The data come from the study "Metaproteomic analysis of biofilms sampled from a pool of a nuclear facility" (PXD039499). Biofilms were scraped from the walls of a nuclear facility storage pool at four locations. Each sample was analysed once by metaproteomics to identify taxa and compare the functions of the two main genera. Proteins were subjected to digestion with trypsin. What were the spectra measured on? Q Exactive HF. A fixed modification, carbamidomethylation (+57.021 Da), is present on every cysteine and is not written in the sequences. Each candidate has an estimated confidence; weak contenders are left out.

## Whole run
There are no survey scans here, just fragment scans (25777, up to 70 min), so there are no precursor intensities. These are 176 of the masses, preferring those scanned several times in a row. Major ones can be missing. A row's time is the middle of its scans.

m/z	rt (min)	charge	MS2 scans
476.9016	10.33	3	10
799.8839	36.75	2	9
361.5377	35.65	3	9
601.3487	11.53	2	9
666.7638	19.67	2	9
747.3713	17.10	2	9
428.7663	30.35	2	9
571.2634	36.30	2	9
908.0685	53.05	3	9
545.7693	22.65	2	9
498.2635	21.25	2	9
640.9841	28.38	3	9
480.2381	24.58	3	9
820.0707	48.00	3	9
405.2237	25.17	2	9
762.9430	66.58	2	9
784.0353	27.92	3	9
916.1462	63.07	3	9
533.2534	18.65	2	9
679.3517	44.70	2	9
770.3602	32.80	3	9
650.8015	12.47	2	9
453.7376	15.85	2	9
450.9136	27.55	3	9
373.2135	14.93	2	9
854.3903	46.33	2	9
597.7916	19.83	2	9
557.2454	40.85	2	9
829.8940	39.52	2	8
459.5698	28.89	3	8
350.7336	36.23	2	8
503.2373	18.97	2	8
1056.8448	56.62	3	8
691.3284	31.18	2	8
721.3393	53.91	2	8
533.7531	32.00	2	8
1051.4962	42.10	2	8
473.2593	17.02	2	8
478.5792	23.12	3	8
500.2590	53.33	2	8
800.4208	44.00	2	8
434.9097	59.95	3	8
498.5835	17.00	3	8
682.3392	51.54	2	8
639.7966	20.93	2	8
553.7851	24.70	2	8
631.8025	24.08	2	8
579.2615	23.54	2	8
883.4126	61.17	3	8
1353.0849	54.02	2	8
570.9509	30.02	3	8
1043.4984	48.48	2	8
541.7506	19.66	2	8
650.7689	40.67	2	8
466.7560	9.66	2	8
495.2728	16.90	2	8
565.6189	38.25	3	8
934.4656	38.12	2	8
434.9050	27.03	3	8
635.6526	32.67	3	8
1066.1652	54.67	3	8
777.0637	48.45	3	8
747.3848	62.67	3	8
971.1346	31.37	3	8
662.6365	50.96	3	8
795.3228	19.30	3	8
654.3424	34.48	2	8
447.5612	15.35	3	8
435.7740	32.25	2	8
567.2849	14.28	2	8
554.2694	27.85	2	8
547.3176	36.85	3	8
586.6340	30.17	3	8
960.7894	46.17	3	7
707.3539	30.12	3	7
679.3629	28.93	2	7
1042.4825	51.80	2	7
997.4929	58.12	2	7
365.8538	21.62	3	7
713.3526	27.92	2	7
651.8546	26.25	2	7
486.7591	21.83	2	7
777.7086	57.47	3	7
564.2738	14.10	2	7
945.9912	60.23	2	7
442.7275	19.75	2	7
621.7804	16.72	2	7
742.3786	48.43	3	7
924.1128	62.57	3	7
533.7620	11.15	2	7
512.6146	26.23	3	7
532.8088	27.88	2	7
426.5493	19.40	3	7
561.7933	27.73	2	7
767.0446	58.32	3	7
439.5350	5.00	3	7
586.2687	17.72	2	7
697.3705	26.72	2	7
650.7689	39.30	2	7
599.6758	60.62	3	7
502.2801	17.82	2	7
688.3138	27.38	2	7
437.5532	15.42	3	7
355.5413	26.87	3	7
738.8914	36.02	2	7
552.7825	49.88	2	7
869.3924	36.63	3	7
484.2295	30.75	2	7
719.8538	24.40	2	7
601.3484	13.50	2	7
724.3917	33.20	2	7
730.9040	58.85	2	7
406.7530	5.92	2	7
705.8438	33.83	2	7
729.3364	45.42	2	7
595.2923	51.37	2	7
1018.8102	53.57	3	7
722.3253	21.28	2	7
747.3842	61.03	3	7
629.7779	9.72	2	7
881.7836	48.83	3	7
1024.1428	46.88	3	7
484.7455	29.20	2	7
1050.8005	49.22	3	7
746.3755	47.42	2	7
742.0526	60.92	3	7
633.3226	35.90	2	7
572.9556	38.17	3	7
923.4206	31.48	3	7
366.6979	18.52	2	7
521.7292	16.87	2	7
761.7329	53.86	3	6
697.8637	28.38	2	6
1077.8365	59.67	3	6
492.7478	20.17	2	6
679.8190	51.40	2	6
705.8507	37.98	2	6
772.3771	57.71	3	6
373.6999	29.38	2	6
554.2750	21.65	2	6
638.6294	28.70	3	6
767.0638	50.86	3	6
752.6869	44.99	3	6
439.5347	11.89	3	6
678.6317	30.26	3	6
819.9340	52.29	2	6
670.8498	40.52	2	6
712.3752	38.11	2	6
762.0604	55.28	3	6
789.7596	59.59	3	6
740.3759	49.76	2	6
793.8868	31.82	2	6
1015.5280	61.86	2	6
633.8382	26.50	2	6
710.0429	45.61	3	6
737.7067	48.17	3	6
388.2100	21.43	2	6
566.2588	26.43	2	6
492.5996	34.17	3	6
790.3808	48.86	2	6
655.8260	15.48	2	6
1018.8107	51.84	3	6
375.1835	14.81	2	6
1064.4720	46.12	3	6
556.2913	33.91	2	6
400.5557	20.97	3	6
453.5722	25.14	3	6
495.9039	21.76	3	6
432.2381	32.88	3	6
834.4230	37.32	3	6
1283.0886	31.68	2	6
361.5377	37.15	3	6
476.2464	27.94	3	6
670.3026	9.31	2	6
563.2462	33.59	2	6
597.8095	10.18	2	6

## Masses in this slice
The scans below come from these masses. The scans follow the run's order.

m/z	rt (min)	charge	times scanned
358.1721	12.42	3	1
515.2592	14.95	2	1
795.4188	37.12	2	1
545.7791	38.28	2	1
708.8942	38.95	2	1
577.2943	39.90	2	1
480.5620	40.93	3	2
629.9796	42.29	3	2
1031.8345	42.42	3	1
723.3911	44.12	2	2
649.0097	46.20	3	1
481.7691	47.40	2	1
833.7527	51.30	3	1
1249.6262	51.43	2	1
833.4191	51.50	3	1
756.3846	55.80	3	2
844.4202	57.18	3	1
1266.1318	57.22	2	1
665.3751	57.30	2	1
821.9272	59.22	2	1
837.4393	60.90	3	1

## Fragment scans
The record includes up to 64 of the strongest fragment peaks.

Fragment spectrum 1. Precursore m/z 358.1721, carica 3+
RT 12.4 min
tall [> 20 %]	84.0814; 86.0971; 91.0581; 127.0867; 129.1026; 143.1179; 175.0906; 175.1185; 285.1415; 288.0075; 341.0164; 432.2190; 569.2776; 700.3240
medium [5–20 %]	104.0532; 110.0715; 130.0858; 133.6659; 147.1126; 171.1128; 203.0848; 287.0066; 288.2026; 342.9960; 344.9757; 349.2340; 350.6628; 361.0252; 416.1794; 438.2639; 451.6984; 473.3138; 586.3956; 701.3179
What each peak is:
175.1185  y1 +R
432.2190  y3 +QE
569.2776  y4 +H
285.1415  y4++
700.3240  y5 +M
350.6628  y5++
416.1794  y6++ +M
451.6984  y7++ +A
171.1128  b2 +AV
143.1179  a2
175.0906  internal-AM-CO
203.0848  internal-AM
104.0532  immonium M
110.0715  immonium H
Possible identities:
  AVAMMHQER (0.99)

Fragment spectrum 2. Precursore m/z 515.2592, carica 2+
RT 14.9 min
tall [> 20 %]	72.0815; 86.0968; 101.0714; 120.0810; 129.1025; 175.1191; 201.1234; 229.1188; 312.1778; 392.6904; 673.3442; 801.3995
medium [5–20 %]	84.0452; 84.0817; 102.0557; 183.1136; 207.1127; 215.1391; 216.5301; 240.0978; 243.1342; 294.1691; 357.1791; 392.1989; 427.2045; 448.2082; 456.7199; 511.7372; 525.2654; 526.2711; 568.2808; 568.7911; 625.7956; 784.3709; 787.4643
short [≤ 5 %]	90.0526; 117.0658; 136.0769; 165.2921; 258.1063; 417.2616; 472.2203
What each peak is:
175.1191  y1 +R
312.1778  y2 +H
427.2045  y3 +D
526.2711  y4 +V
673.3442  y5 +F
801.3995  y6 +Q
229.1188  b2 +VE
357.1791  b3 +Q
294.1691  y2-H2O
784.3709  y6-NH3
392.1989  y6-H2O++
392.6904  y6-NH3++
456.7199  y7-H2O++
201.1234  a2
240.0978  internal-EQ-H2O
258.1063  internal-EQ
72.0815  immonium V
84.0452  immonium E-H2O
101.0714  immonium Q
102.0557  immonium E
120.0810  immonium F
Possible identities:
  VEQFVDHR (0.99)

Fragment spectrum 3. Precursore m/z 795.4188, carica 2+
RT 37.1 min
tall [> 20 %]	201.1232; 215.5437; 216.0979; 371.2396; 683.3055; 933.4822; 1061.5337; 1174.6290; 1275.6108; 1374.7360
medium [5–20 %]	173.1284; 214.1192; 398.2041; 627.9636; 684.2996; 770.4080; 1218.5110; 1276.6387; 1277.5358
What each peak is:
371.2396  y3 +PVR
770.4080  y7
933.4822  y8 +Y
1061.5337  y9 +Q
1174.6290  y10 +L
1374.7360  y12 +VT
216.0979  b2 +SQ
398.2041  b4-H2O
173.1284  internal-VT-CO
201.1232  internal-VT
Possible identities:
  SQVTLQYENGVPVR (0.90)

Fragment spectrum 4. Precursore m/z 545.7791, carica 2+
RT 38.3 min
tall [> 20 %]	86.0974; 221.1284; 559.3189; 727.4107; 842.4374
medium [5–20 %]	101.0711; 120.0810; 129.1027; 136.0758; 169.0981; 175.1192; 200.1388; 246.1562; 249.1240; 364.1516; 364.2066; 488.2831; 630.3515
What each peak is:
175.1192  y1 +R
246.1562  y2 +A
488.2831  y4 +IE
559.3189  y5 +A
630.3515  y6 +A
727.4107  y7 +P
364.2066  y7++
842.4374  y8 +D
249.1240  b2 +TF
364.1516  b3 +D
221.1284  a2
169.0981  internal-PA
86.0974  immonium L/I
120.0810  immonium F
Possible identities:
  TFDPAAIEAR (0.99)

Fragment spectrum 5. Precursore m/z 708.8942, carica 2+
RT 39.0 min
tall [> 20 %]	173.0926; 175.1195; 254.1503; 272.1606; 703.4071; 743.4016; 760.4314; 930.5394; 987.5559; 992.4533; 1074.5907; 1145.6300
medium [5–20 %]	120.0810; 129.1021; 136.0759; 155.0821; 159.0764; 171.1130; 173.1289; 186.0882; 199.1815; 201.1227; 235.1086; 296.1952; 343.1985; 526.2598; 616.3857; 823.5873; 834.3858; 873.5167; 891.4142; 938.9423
What each peak is:
175.1195  y1 +R
703.4071  y6
760.4314  y7 +G
873.5167  y8 +I
930.5394  y9 +G
987.5559  y10 +G
1074.5907  y11 +S
1145.6300  y12 +A
173.0926  b2 +AT
272.1606  b3 +V
343.1985  b4 +A
743.4016  y7-NH3
155.0821  b2-H2O
254.1503  b3-H2O
526.2598  b7-H2O
159.0764  internal-AS
171.1130  internal-VA
173.1289  internal-TV-CO
201.1227  internal-TV
Possible identities:
  ATVASGGIGSTINIR (0.99)

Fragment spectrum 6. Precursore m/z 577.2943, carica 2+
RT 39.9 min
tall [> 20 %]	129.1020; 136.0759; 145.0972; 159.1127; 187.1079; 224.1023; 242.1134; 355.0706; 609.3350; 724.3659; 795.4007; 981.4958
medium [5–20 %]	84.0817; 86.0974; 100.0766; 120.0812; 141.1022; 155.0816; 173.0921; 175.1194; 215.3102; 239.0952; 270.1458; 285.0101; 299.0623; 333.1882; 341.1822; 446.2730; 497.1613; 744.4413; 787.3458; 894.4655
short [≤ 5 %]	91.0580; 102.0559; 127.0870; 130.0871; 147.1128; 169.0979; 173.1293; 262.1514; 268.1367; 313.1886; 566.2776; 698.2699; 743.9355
What each peak is:
175.1194  y1 +R
262.1514  y2 +S
333.1882  y3 +A
446.2730  y4 +L
609.3350  y5 +Y
724.3659  y6 +D
795.4007  y7 +A
894.4655  y8 +V
981.4958  y9 +S
173.0921  b2 +AT
155.0816  b2-H2O
242.1134  b3-H2O
341.1822  b4-H2O
145.0972  a2
159.1127  internal-SV-CO
169.0979  internal-SV-H2O
187.1079  internal-SV
86.0974  immonium L/I
136.0759  immonium Y
Possible identities:
  ATSVADYLASR (0.99)

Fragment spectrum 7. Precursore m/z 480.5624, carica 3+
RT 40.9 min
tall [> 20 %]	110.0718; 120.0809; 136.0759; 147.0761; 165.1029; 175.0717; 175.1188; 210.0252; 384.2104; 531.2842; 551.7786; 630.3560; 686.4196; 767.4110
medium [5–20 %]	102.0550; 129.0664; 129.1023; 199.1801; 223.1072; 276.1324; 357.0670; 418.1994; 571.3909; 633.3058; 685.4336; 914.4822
What each peak is:
175.1188  y1 +R
418.1994  y3 +QD
531.2842  y4 +L
630.3560  y5 +V
767.4110  y6 +H
384.2104  y6++
914.4822  y7 +F
551.7786  y9++ +GM
633.3058  y10++ +Y
175.0717  b2 +SS
147.0761  a2
110.0718  immonium H
120.0809  immonium F
136.0759  immonium Y
Possible identities:
  SSYGMFHVLQDR (0.99)

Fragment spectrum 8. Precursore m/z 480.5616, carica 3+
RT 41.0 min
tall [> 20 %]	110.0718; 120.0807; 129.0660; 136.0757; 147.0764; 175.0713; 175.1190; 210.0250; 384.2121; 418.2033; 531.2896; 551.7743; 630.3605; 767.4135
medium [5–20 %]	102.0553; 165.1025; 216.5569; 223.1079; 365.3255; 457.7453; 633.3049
The same precursor as scan 7 and at about the same time. Shared peaks include that scan's y1, y3, y4, y5, y6, y6++, y9++ and y10++.
What each peak is:
175.1190  y1 +R
418.2033  y3 +QD
531.2896  y4 +L
630.3605  y5 +V
767.4135  y6 +H
384.2121  y6++
457.7453  y7++ +F
551.7743  y9++ +GM
633.3049  y10++ +Y
175.0713  b2 +SS
147.0764  a2
110.0718  immonium H
120.0807  immonium F
136.0757  immonium Y
Possible identities:
  SSYGMFHVLQDR (0.99)

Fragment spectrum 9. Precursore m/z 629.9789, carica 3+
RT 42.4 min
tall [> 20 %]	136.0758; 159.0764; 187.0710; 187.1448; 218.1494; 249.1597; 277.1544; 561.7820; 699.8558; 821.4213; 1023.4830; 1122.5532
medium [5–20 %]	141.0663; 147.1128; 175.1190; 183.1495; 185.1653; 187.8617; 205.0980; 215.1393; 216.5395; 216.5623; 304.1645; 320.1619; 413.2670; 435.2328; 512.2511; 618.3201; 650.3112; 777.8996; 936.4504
What each peak is:
175.1190  y1 +R
435.2328  y3 +PY
821.4213  y7
936.4504  y8 +D
1023.4830  y9 +S
512.2511  y9++
1122.5532  y10 +V
561.7820  y10++
618.3201  y11++ +L
699.8558  y12++ +Y
777.8996  y14++ +GV
187.0710  b2 +GE
159.0764  a2
205.0980  internal-FG
249.1597  internal-YL-CO
277.1544  internal-YL
304.1645  internal-FGV
320.1619  internal-GVY
136.0758  immonium Y
Possible identities:
  GEFGVYLVSDGSNKPYR (0.99)

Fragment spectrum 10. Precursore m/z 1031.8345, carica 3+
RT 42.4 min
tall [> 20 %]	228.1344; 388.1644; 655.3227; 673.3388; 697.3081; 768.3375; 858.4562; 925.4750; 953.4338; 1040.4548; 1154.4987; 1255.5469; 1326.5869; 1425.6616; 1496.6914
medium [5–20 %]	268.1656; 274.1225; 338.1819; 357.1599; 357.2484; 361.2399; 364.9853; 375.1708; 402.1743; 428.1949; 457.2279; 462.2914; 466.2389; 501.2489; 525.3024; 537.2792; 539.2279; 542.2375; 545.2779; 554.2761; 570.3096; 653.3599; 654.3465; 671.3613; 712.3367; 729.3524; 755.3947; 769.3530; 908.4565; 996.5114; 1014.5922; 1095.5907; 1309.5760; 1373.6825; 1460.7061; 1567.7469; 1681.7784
What each peak is:
338.1819  y2 +YR
466.2389  y3 +Q
537.2792  y4 +A
697.3081  y5 +C
768.3375  y6 +A
953.4338  y8 +GQ
1040.4548  y9 +S
1154.4987  y10 +N
1255.5469  y11 +T
1326.5869  y12 +A
1425.6616  y13 +V
1496.6914  y14 +A
1567.7469  y15 +A
1681.7784  y16 +N
228.1344  b2 +VQ
388.1644  b3 +C
501.2489  b4 +L
673.3388  b6 +TA
1309.5760  y12-NH3
655.3227  b6-H2O
268.1656  internal-APV
274.1225  internal-CL
357.1599  internal-CLT-H2O
375.1708  internal-CLT
525.3024  internal-PVATGV
Possible identities:
  VQCLTAPVATGVTNNAAVATNSGQACAQYR (0.99)

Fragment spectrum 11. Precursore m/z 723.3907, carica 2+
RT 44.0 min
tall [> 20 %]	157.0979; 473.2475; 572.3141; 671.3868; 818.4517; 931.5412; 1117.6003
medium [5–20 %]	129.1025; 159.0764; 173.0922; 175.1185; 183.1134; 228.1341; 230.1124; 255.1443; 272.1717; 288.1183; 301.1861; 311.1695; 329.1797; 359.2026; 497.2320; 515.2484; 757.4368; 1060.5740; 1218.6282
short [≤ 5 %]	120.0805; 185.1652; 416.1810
What each peak is:
175.1185  y1 +R
272.1717  y2 +P
359.2026  y3 +S
473.2475  y4 +N
572.3141  y5 +V
671.3868  y6 +V
818.4517  y7 +F
931.5412  y8 +I
1060.5740  y9 +E
1117.6003  y10 +G
1218.6282  y11 +T
157.0979  b2 +VG
228.1341  b3 +A
329.1797  b4 +T
515.2484  b6 +GE
255.1443  y2-NH3
311.1695  b4-H2O
497.2320  b6-H2O
129.1025  a2
301.1861  a4
159.0764  internal-TG
173.0922  internal-AT
230.1124  internal-GAT
288.1183  internal-TGE
120.0805  immonium F
Possible identities:
  VGATGEIFVVNSPR (0.99)

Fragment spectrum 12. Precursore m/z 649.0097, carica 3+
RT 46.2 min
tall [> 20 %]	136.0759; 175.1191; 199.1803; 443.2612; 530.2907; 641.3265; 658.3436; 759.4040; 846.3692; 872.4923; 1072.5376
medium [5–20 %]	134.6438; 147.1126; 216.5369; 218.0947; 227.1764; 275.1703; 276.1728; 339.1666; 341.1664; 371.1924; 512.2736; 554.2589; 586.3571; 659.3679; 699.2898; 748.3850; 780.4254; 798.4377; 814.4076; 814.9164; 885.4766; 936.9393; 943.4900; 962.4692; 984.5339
What each peak is:
147.1126  y1 +K
275.1703  y3 +GA
443.2612  y5 +PA
530.2907  y6 +S
658.3436  y7 +Q
759.4040  y8 +T
872.4923  y9 +L
227.1764  b2 +LL
780.4254  b6
943.4900  b7 +Y
1072.5376  b8 +E
512.2736  y6-H2O
641.3265  y7-NH3
371.1924  y8-H2O++
199.1803  a2
276.1728  internal-FK
554.2589  internal-FKYD
136.0759  immonium Y
Possible identities:
  LLFKYDYELTQSPAGAK with an M+1 precursor (0.99)

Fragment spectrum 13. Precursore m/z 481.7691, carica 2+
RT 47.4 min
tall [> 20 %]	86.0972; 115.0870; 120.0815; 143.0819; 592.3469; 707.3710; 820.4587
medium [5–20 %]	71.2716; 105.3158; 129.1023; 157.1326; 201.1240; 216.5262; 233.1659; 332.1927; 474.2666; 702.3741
What each peak is:
332.1927  y3 +QGK
592.3469  y5 +FL
707.3710  y6 +D
820.4587  y7 +L
143.0819  b2 +AA
129.1023  y1-H2O
115.0870  a2
86.0972  immonium L/I
120.0815  immonium F
Possible identities:
  AALDFLQGK (0.99)

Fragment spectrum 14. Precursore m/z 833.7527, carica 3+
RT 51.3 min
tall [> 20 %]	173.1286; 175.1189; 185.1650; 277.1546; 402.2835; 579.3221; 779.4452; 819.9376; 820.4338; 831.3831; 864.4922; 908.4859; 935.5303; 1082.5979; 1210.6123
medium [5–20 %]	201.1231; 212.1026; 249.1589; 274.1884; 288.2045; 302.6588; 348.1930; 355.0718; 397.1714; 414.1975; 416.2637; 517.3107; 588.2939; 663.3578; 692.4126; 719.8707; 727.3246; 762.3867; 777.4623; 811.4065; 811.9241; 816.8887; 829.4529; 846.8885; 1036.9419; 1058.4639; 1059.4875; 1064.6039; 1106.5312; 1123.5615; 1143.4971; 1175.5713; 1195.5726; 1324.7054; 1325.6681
What each peak is:
175.1189  y1 +R
288.2045  y2 +I
416.2637  y3 +Q
579.3221  y4 +Y
692.4126  y5 +L
779.4452  y6 +S
908.4859  y7 +E
1210.6123  y10 +SSQ
277.1546  b2 +YL
348.1930  b3 +A
1175.5713  b11
249.1589  a2
414.1975  internal-PNTT
Possible identities:
  YLAPNTTPTDTISSQESLYQIR with an M+1 precursor (0.98)

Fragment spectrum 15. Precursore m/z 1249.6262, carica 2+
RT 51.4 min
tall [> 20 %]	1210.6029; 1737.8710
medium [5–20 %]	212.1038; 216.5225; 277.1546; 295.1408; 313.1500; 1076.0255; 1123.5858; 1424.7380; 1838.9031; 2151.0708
What each peak is:
1123.5858  y9
1210.6029  y10 +S
1424.7380  y12 +TI
1737.8710  y15 +PTD
1838.9031  y16 +T
2151.0708  y19 +PNT
1076.0255  y19++
277.1546  b2 +YL
212.1038  internal-PN
295.1408  internal-PNT-H2O
313.1500  internal-PNT
Possible identities:
  YLAPNTTPTDTISSQESLYQIR (0.90)

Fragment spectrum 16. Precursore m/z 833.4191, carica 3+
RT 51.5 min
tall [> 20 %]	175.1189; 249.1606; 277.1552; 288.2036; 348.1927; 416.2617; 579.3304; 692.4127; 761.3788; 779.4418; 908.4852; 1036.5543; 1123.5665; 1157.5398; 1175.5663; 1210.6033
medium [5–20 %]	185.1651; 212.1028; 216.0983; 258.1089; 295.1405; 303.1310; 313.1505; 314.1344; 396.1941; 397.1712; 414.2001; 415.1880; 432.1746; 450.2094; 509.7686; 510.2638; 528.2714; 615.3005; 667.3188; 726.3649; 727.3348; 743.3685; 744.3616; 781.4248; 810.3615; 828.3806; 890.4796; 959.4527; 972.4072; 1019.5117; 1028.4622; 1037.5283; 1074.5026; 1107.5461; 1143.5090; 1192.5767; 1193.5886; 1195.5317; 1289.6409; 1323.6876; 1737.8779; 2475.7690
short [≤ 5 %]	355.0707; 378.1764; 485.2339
The same neutral mass as scan 15, in a different charge state and at about the same time. Recurring here: scan 15's b2, y9, y10 and y15.
What each peak is:
175.1189  y1 +R
288.2036  y2 +I
416.2617  y3 +Q
579.3304  y4 +Y
692.4127  y5 +L
779.4418  y6 +S
908.4852  y7 +E
1036.5543  y8 +Q
1123.5665  y9 +S
1210.6033  y10 +S
1323.6876  y11 +I
1737.8779  y15
277.1552  b2 +YL
348.1927  b3 +A
761.3788  b7
1074.5026  b10 +PTD
1175.5663  b11 +T
890.4796  y7-H2O
1019.5117  y8-NH3
509.7686  y8-H2O++
510.2638  y8-NH3++
1192.5767  y10-H2O
1193.5886  y10-NH3
743.3685  b7-H2O
744.3616  b7-NH3
1157.5398  b11-H2O
249.1606  a2
212.1028  internal-PN
216.0983  internal-NT
258.1089  internal-QE
295.1405  internal-PNT-H2O
303.1310  internal-SSQ
313.1505  internal-PNT
314.1344  internal-PTD
414.2001  internal-PNTT
432.1746  internal-SSQE
528.2714  internal-PTDTI
615.3005  internal-PTDTIS
Possible identities:
  YLAPNTTPTDTISSQESLYQIR (0.99)

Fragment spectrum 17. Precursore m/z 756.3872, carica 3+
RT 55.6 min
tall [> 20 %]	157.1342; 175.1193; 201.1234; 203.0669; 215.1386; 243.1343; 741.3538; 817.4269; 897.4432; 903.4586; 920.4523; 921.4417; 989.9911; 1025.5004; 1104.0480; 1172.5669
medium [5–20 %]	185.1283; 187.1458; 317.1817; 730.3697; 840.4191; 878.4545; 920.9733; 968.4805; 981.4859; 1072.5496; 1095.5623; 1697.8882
What each peak is:
175.1193  y1 +R
741.3538  y6
840.4191  y7 +V
897.4432  y8 +G
968.4805  y9 +A
1025.5004  y10 +G
1172.5669  y11 +F
157.1342  internal-AL-CO
185.1283  internal-AL
187.1458  internal-TL-CO
215.1386  internal-TL
Possible identities:
  LGGTLGPALDAQFGAGVYQSSTR with an M+1 precursor (0.90)

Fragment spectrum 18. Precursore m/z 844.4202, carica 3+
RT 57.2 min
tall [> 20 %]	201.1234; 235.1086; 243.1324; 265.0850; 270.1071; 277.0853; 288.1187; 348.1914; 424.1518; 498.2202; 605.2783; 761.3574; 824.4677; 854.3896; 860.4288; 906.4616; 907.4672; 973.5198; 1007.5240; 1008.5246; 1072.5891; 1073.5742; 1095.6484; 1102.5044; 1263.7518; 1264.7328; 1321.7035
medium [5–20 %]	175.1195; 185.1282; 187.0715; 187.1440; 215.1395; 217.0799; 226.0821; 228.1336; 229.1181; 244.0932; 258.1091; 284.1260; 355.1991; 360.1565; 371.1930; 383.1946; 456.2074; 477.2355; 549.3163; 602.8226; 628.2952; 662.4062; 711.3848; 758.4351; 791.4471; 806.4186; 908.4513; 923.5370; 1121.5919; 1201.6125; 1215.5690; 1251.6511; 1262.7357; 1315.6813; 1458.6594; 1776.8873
What each peak is:
265.0850  y2 +DM
761.3574  y7
860.4288  y8 +V
973.5198  y9 +I
1072.5891  y10 +V
1201.6125  y11 +E
1315.6813  y12 +N
235.1086  b2 +YA
348.1914  b3 +I
477.2355  b4 +E
1102.5044  b10
1215.5690  b11 +I
1458.6594  b13 +NE
906.4616  y17-NH3++
258.1091  internal-AAD
284.1260  internal-PEG
371.1930  internal-IEQ
383.1946  internal-PEGV
456.2074  internal-PTAAD
498.2202  internal-PEGVD
Possible identities:
  YAIEQPEGVDINEVIVRPTAADM with an M+1 precursor (0.98)

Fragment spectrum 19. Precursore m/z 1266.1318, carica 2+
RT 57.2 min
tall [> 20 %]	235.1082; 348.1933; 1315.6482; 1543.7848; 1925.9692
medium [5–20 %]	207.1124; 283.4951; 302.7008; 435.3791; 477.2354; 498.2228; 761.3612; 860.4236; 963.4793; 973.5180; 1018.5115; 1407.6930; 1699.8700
What each peak is:
761.3612  y7
860.4236  y8 +V
973.5180  y9 +I
1315.6482  y12 +NEV
1543.7848  y14 +DI
1699.8700  y16 +GV
963.4793  y18++ +PE
235.1082  b2 +YA
348.1933  b3 +I
477.2354  b4 +E
1925.9692  b17
1018.5115  y19-H2O++
207.1124  a2
498.2228  internal-PEGVD
Possible identities:
  YAIEQPEGVDINEVIVRPTAADM with an M+1 precursor (0.99)

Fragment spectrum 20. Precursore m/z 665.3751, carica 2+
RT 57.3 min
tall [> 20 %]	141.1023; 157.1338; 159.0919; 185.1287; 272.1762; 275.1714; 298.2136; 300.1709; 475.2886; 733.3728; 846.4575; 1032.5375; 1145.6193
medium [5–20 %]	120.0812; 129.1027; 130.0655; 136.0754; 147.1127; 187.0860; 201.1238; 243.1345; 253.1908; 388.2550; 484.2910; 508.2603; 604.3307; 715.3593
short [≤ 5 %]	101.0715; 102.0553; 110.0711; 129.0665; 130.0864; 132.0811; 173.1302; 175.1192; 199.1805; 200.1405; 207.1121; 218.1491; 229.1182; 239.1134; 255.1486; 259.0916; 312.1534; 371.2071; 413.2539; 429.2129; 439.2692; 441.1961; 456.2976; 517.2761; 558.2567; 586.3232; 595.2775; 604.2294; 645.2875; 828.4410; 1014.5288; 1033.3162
What each peak is:
147.1127  y1 +K
218.1491  y2 +A
275.1714  y3 +G
388.2550  y4 +L
475.2886  y5 +S
604.3307  y6 +E
733.3728  y7 +E
846.4575  y8 +L
1032.5375  y9 +W
1145.6193  y10 +I
185.1287  b2 +AI
298.2136  b3 +I
484.2910  b4 +W
129.1027  y1-H2O
130.0864  y1-NH3
200.1405  y2-H2O
201.1238  y2-NH3
586.3232  y6-H2O
715.3593  y7-H2O
828.4410  y8-H2O
1014.5288  y9-H2O
508.2603  y9-NH3++
157.1338  a2
456.2976  a4
101.0715  internal-GA-CO
129.0665  internal-GA
243.1345  internal-LE
259.0916  internal-EE
272.1762  internal-IW-CO
300.1709  internal-IW
413.2539  internal-IIW
429.2129  internal-WLE
558.2567  internal-WLEE
102.0553  immonium E
159.0919  immonium W
Possible identities:
  AIIWLEESLGAK (0.99)

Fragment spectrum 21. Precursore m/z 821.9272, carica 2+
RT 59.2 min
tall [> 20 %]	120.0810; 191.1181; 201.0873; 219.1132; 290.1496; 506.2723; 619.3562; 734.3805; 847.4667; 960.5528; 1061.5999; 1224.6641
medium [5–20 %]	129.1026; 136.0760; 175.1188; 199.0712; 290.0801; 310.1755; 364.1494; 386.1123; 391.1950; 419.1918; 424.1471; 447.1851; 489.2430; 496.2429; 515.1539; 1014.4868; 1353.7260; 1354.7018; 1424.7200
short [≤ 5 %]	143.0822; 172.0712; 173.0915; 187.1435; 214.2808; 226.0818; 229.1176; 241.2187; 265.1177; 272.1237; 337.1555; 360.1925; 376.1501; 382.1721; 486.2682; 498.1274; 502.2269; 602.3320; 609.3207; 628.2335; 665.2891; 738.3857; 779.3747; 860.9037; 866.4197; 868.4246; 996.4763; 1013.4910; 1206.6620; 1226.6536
What each peak is:
175.1188  y1 +R
506.2723  y4 +PSF
619.3562  y5 +L
734.3805  y6 +D
847.4667  y7 +I
960.5528  y8 +I
1061.5999  y9 +T
1224.6641  y10 +Y
219.1132  b2 +FA
290.1496  b3 +A
419.1918  b4 +E
489.2430  y4-NH3
602.3320  y5-NH3
1206.6620  y10-H2O
665.2891  b6-H2O
191.1181  a2
391.1950  a4
143.0822  internal-AA
173.0915  internal-AE-CO
201.0873  internal-AE
229.1176  internal-ID
265.1177  internal-YT
272.1237  internal-AAE
364.1494  internal-AEY
120.0810  immonium F
136.0760  immonium Y
Possible identities:
  FAAEYTIIDLPSFR (0.99)

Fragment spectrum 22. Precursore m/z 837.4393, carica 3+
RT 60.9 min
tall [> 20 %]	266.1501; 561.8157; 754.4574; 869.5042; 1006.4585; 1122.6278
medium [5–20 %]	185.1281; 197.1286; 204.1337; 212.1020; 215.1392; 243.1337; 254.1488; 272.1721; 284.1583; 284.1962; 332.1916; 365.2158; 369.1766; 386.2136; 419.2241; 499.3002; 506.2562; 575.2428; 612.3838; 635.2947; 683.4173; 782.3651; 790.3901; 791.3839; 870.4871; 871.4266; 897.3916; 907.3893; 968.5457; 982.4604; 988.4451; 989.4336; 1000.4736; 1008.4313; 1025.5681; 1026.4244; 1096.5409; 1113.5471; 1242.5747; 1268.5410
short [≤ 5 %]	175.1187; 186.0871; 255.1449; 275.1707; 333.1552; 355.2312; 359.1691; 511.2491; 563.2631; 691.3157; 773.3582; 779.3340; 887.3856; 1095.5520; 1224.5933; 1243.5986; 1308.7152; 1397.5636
What each peak is:
175.1187  y1 +R
272.1721  y2 +P
386.2136  y3 +N
499.3002  y4 +L
612.3838  y5 +I
683.4173  y6 +A
754.4574  y7 +A
968.5457  y9 +VD
1025.5681  y10 +G
1122.6278  y11 +P
561.8157  y11++
1308.7152  y13 +SV
575.2428  b5
779.3340  b7 +GF
907.3893  b8 +Q
1006.4585  b9 +V
255.1449  y2-NH3
988.4451  b9-H2O
989.4336  b9-NH3
185.1281  internal-AI
197.1286  internal-VP
212.1020  internal-PN
254.1488  internal-VPG
266.1501  internal-PVS-H2O
284.1583  internal-PVS
333.1552  internal-GFQ
359.1691  internal-PNF
369.1766  internal-PGVD
511.2491  internal-PGVDAA
563.2631  internal-PNFGF
691.3157  internal-PNFGFQ
Possible identities:
  TDPNFGFQVPVSVPGVDAAILNPR (0.99)
Probable co-eluting peptide: EIETYHNLLEGGQEDFESSGAGK (3+), giving y2 204.1337, b2 243.1337, y3 275.1707, y4 332.1916, y5 419.2241, y6 506.2562, y7 635.2947, y8 782.3651, b7 887.3856, y9 897.3916, b8 1000.4736, b9 1113.5471, y13 1268.5410

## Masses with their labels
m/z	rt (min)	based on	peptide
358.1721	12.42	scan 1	AVAMMHQER
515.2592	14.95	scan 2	VEQFVDHR
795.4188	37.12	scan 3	SQVTLQYENGVPVR
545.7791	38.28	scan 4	TFDPAAIEAR
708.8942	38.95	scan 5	ATVASGGIGSTINIR
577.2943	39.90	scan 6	ATSVADYLASR
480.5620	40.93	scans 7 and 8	SSYGMFHVLQDR
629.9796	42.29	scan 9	GEFGVYLVSDGSNKPYR
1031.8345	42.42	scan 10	VQCLTAPVATGVTNNAAVATNSGQACAQYR
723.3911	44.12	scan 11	VGATGEIFVVNSPR
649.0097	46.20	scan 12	LLFKYDYELTQSPAGAK with an M+1 precursor
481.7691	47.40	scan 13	AALDFLQGK
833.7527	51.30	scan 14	YLAPNTTPTDTISSQESLYQIR with an M+1 precursor
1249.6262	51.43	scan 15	YLAPNTTPTDTISSQESLYQIR
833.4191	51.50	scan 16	YLAPNTTPTDTISSQESLYQIR
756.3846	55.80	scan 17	LGGTLGPALDAQFGAGVYQSSTR with an M+1 precursor
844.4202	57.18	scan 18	YAIEQPEGVDINEVIVRPTAADM with an M+1 precursor
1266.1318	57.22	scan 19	YAIEQPEGVDINEVIVRPTAADM with an M+1 precursor
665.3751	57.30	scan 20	AIIWLEESLGAK
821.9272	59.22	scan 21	FAAEYTIIDLPSFR
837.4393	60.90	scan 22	TDPNFGFQVPVSVPGVDAAILNPR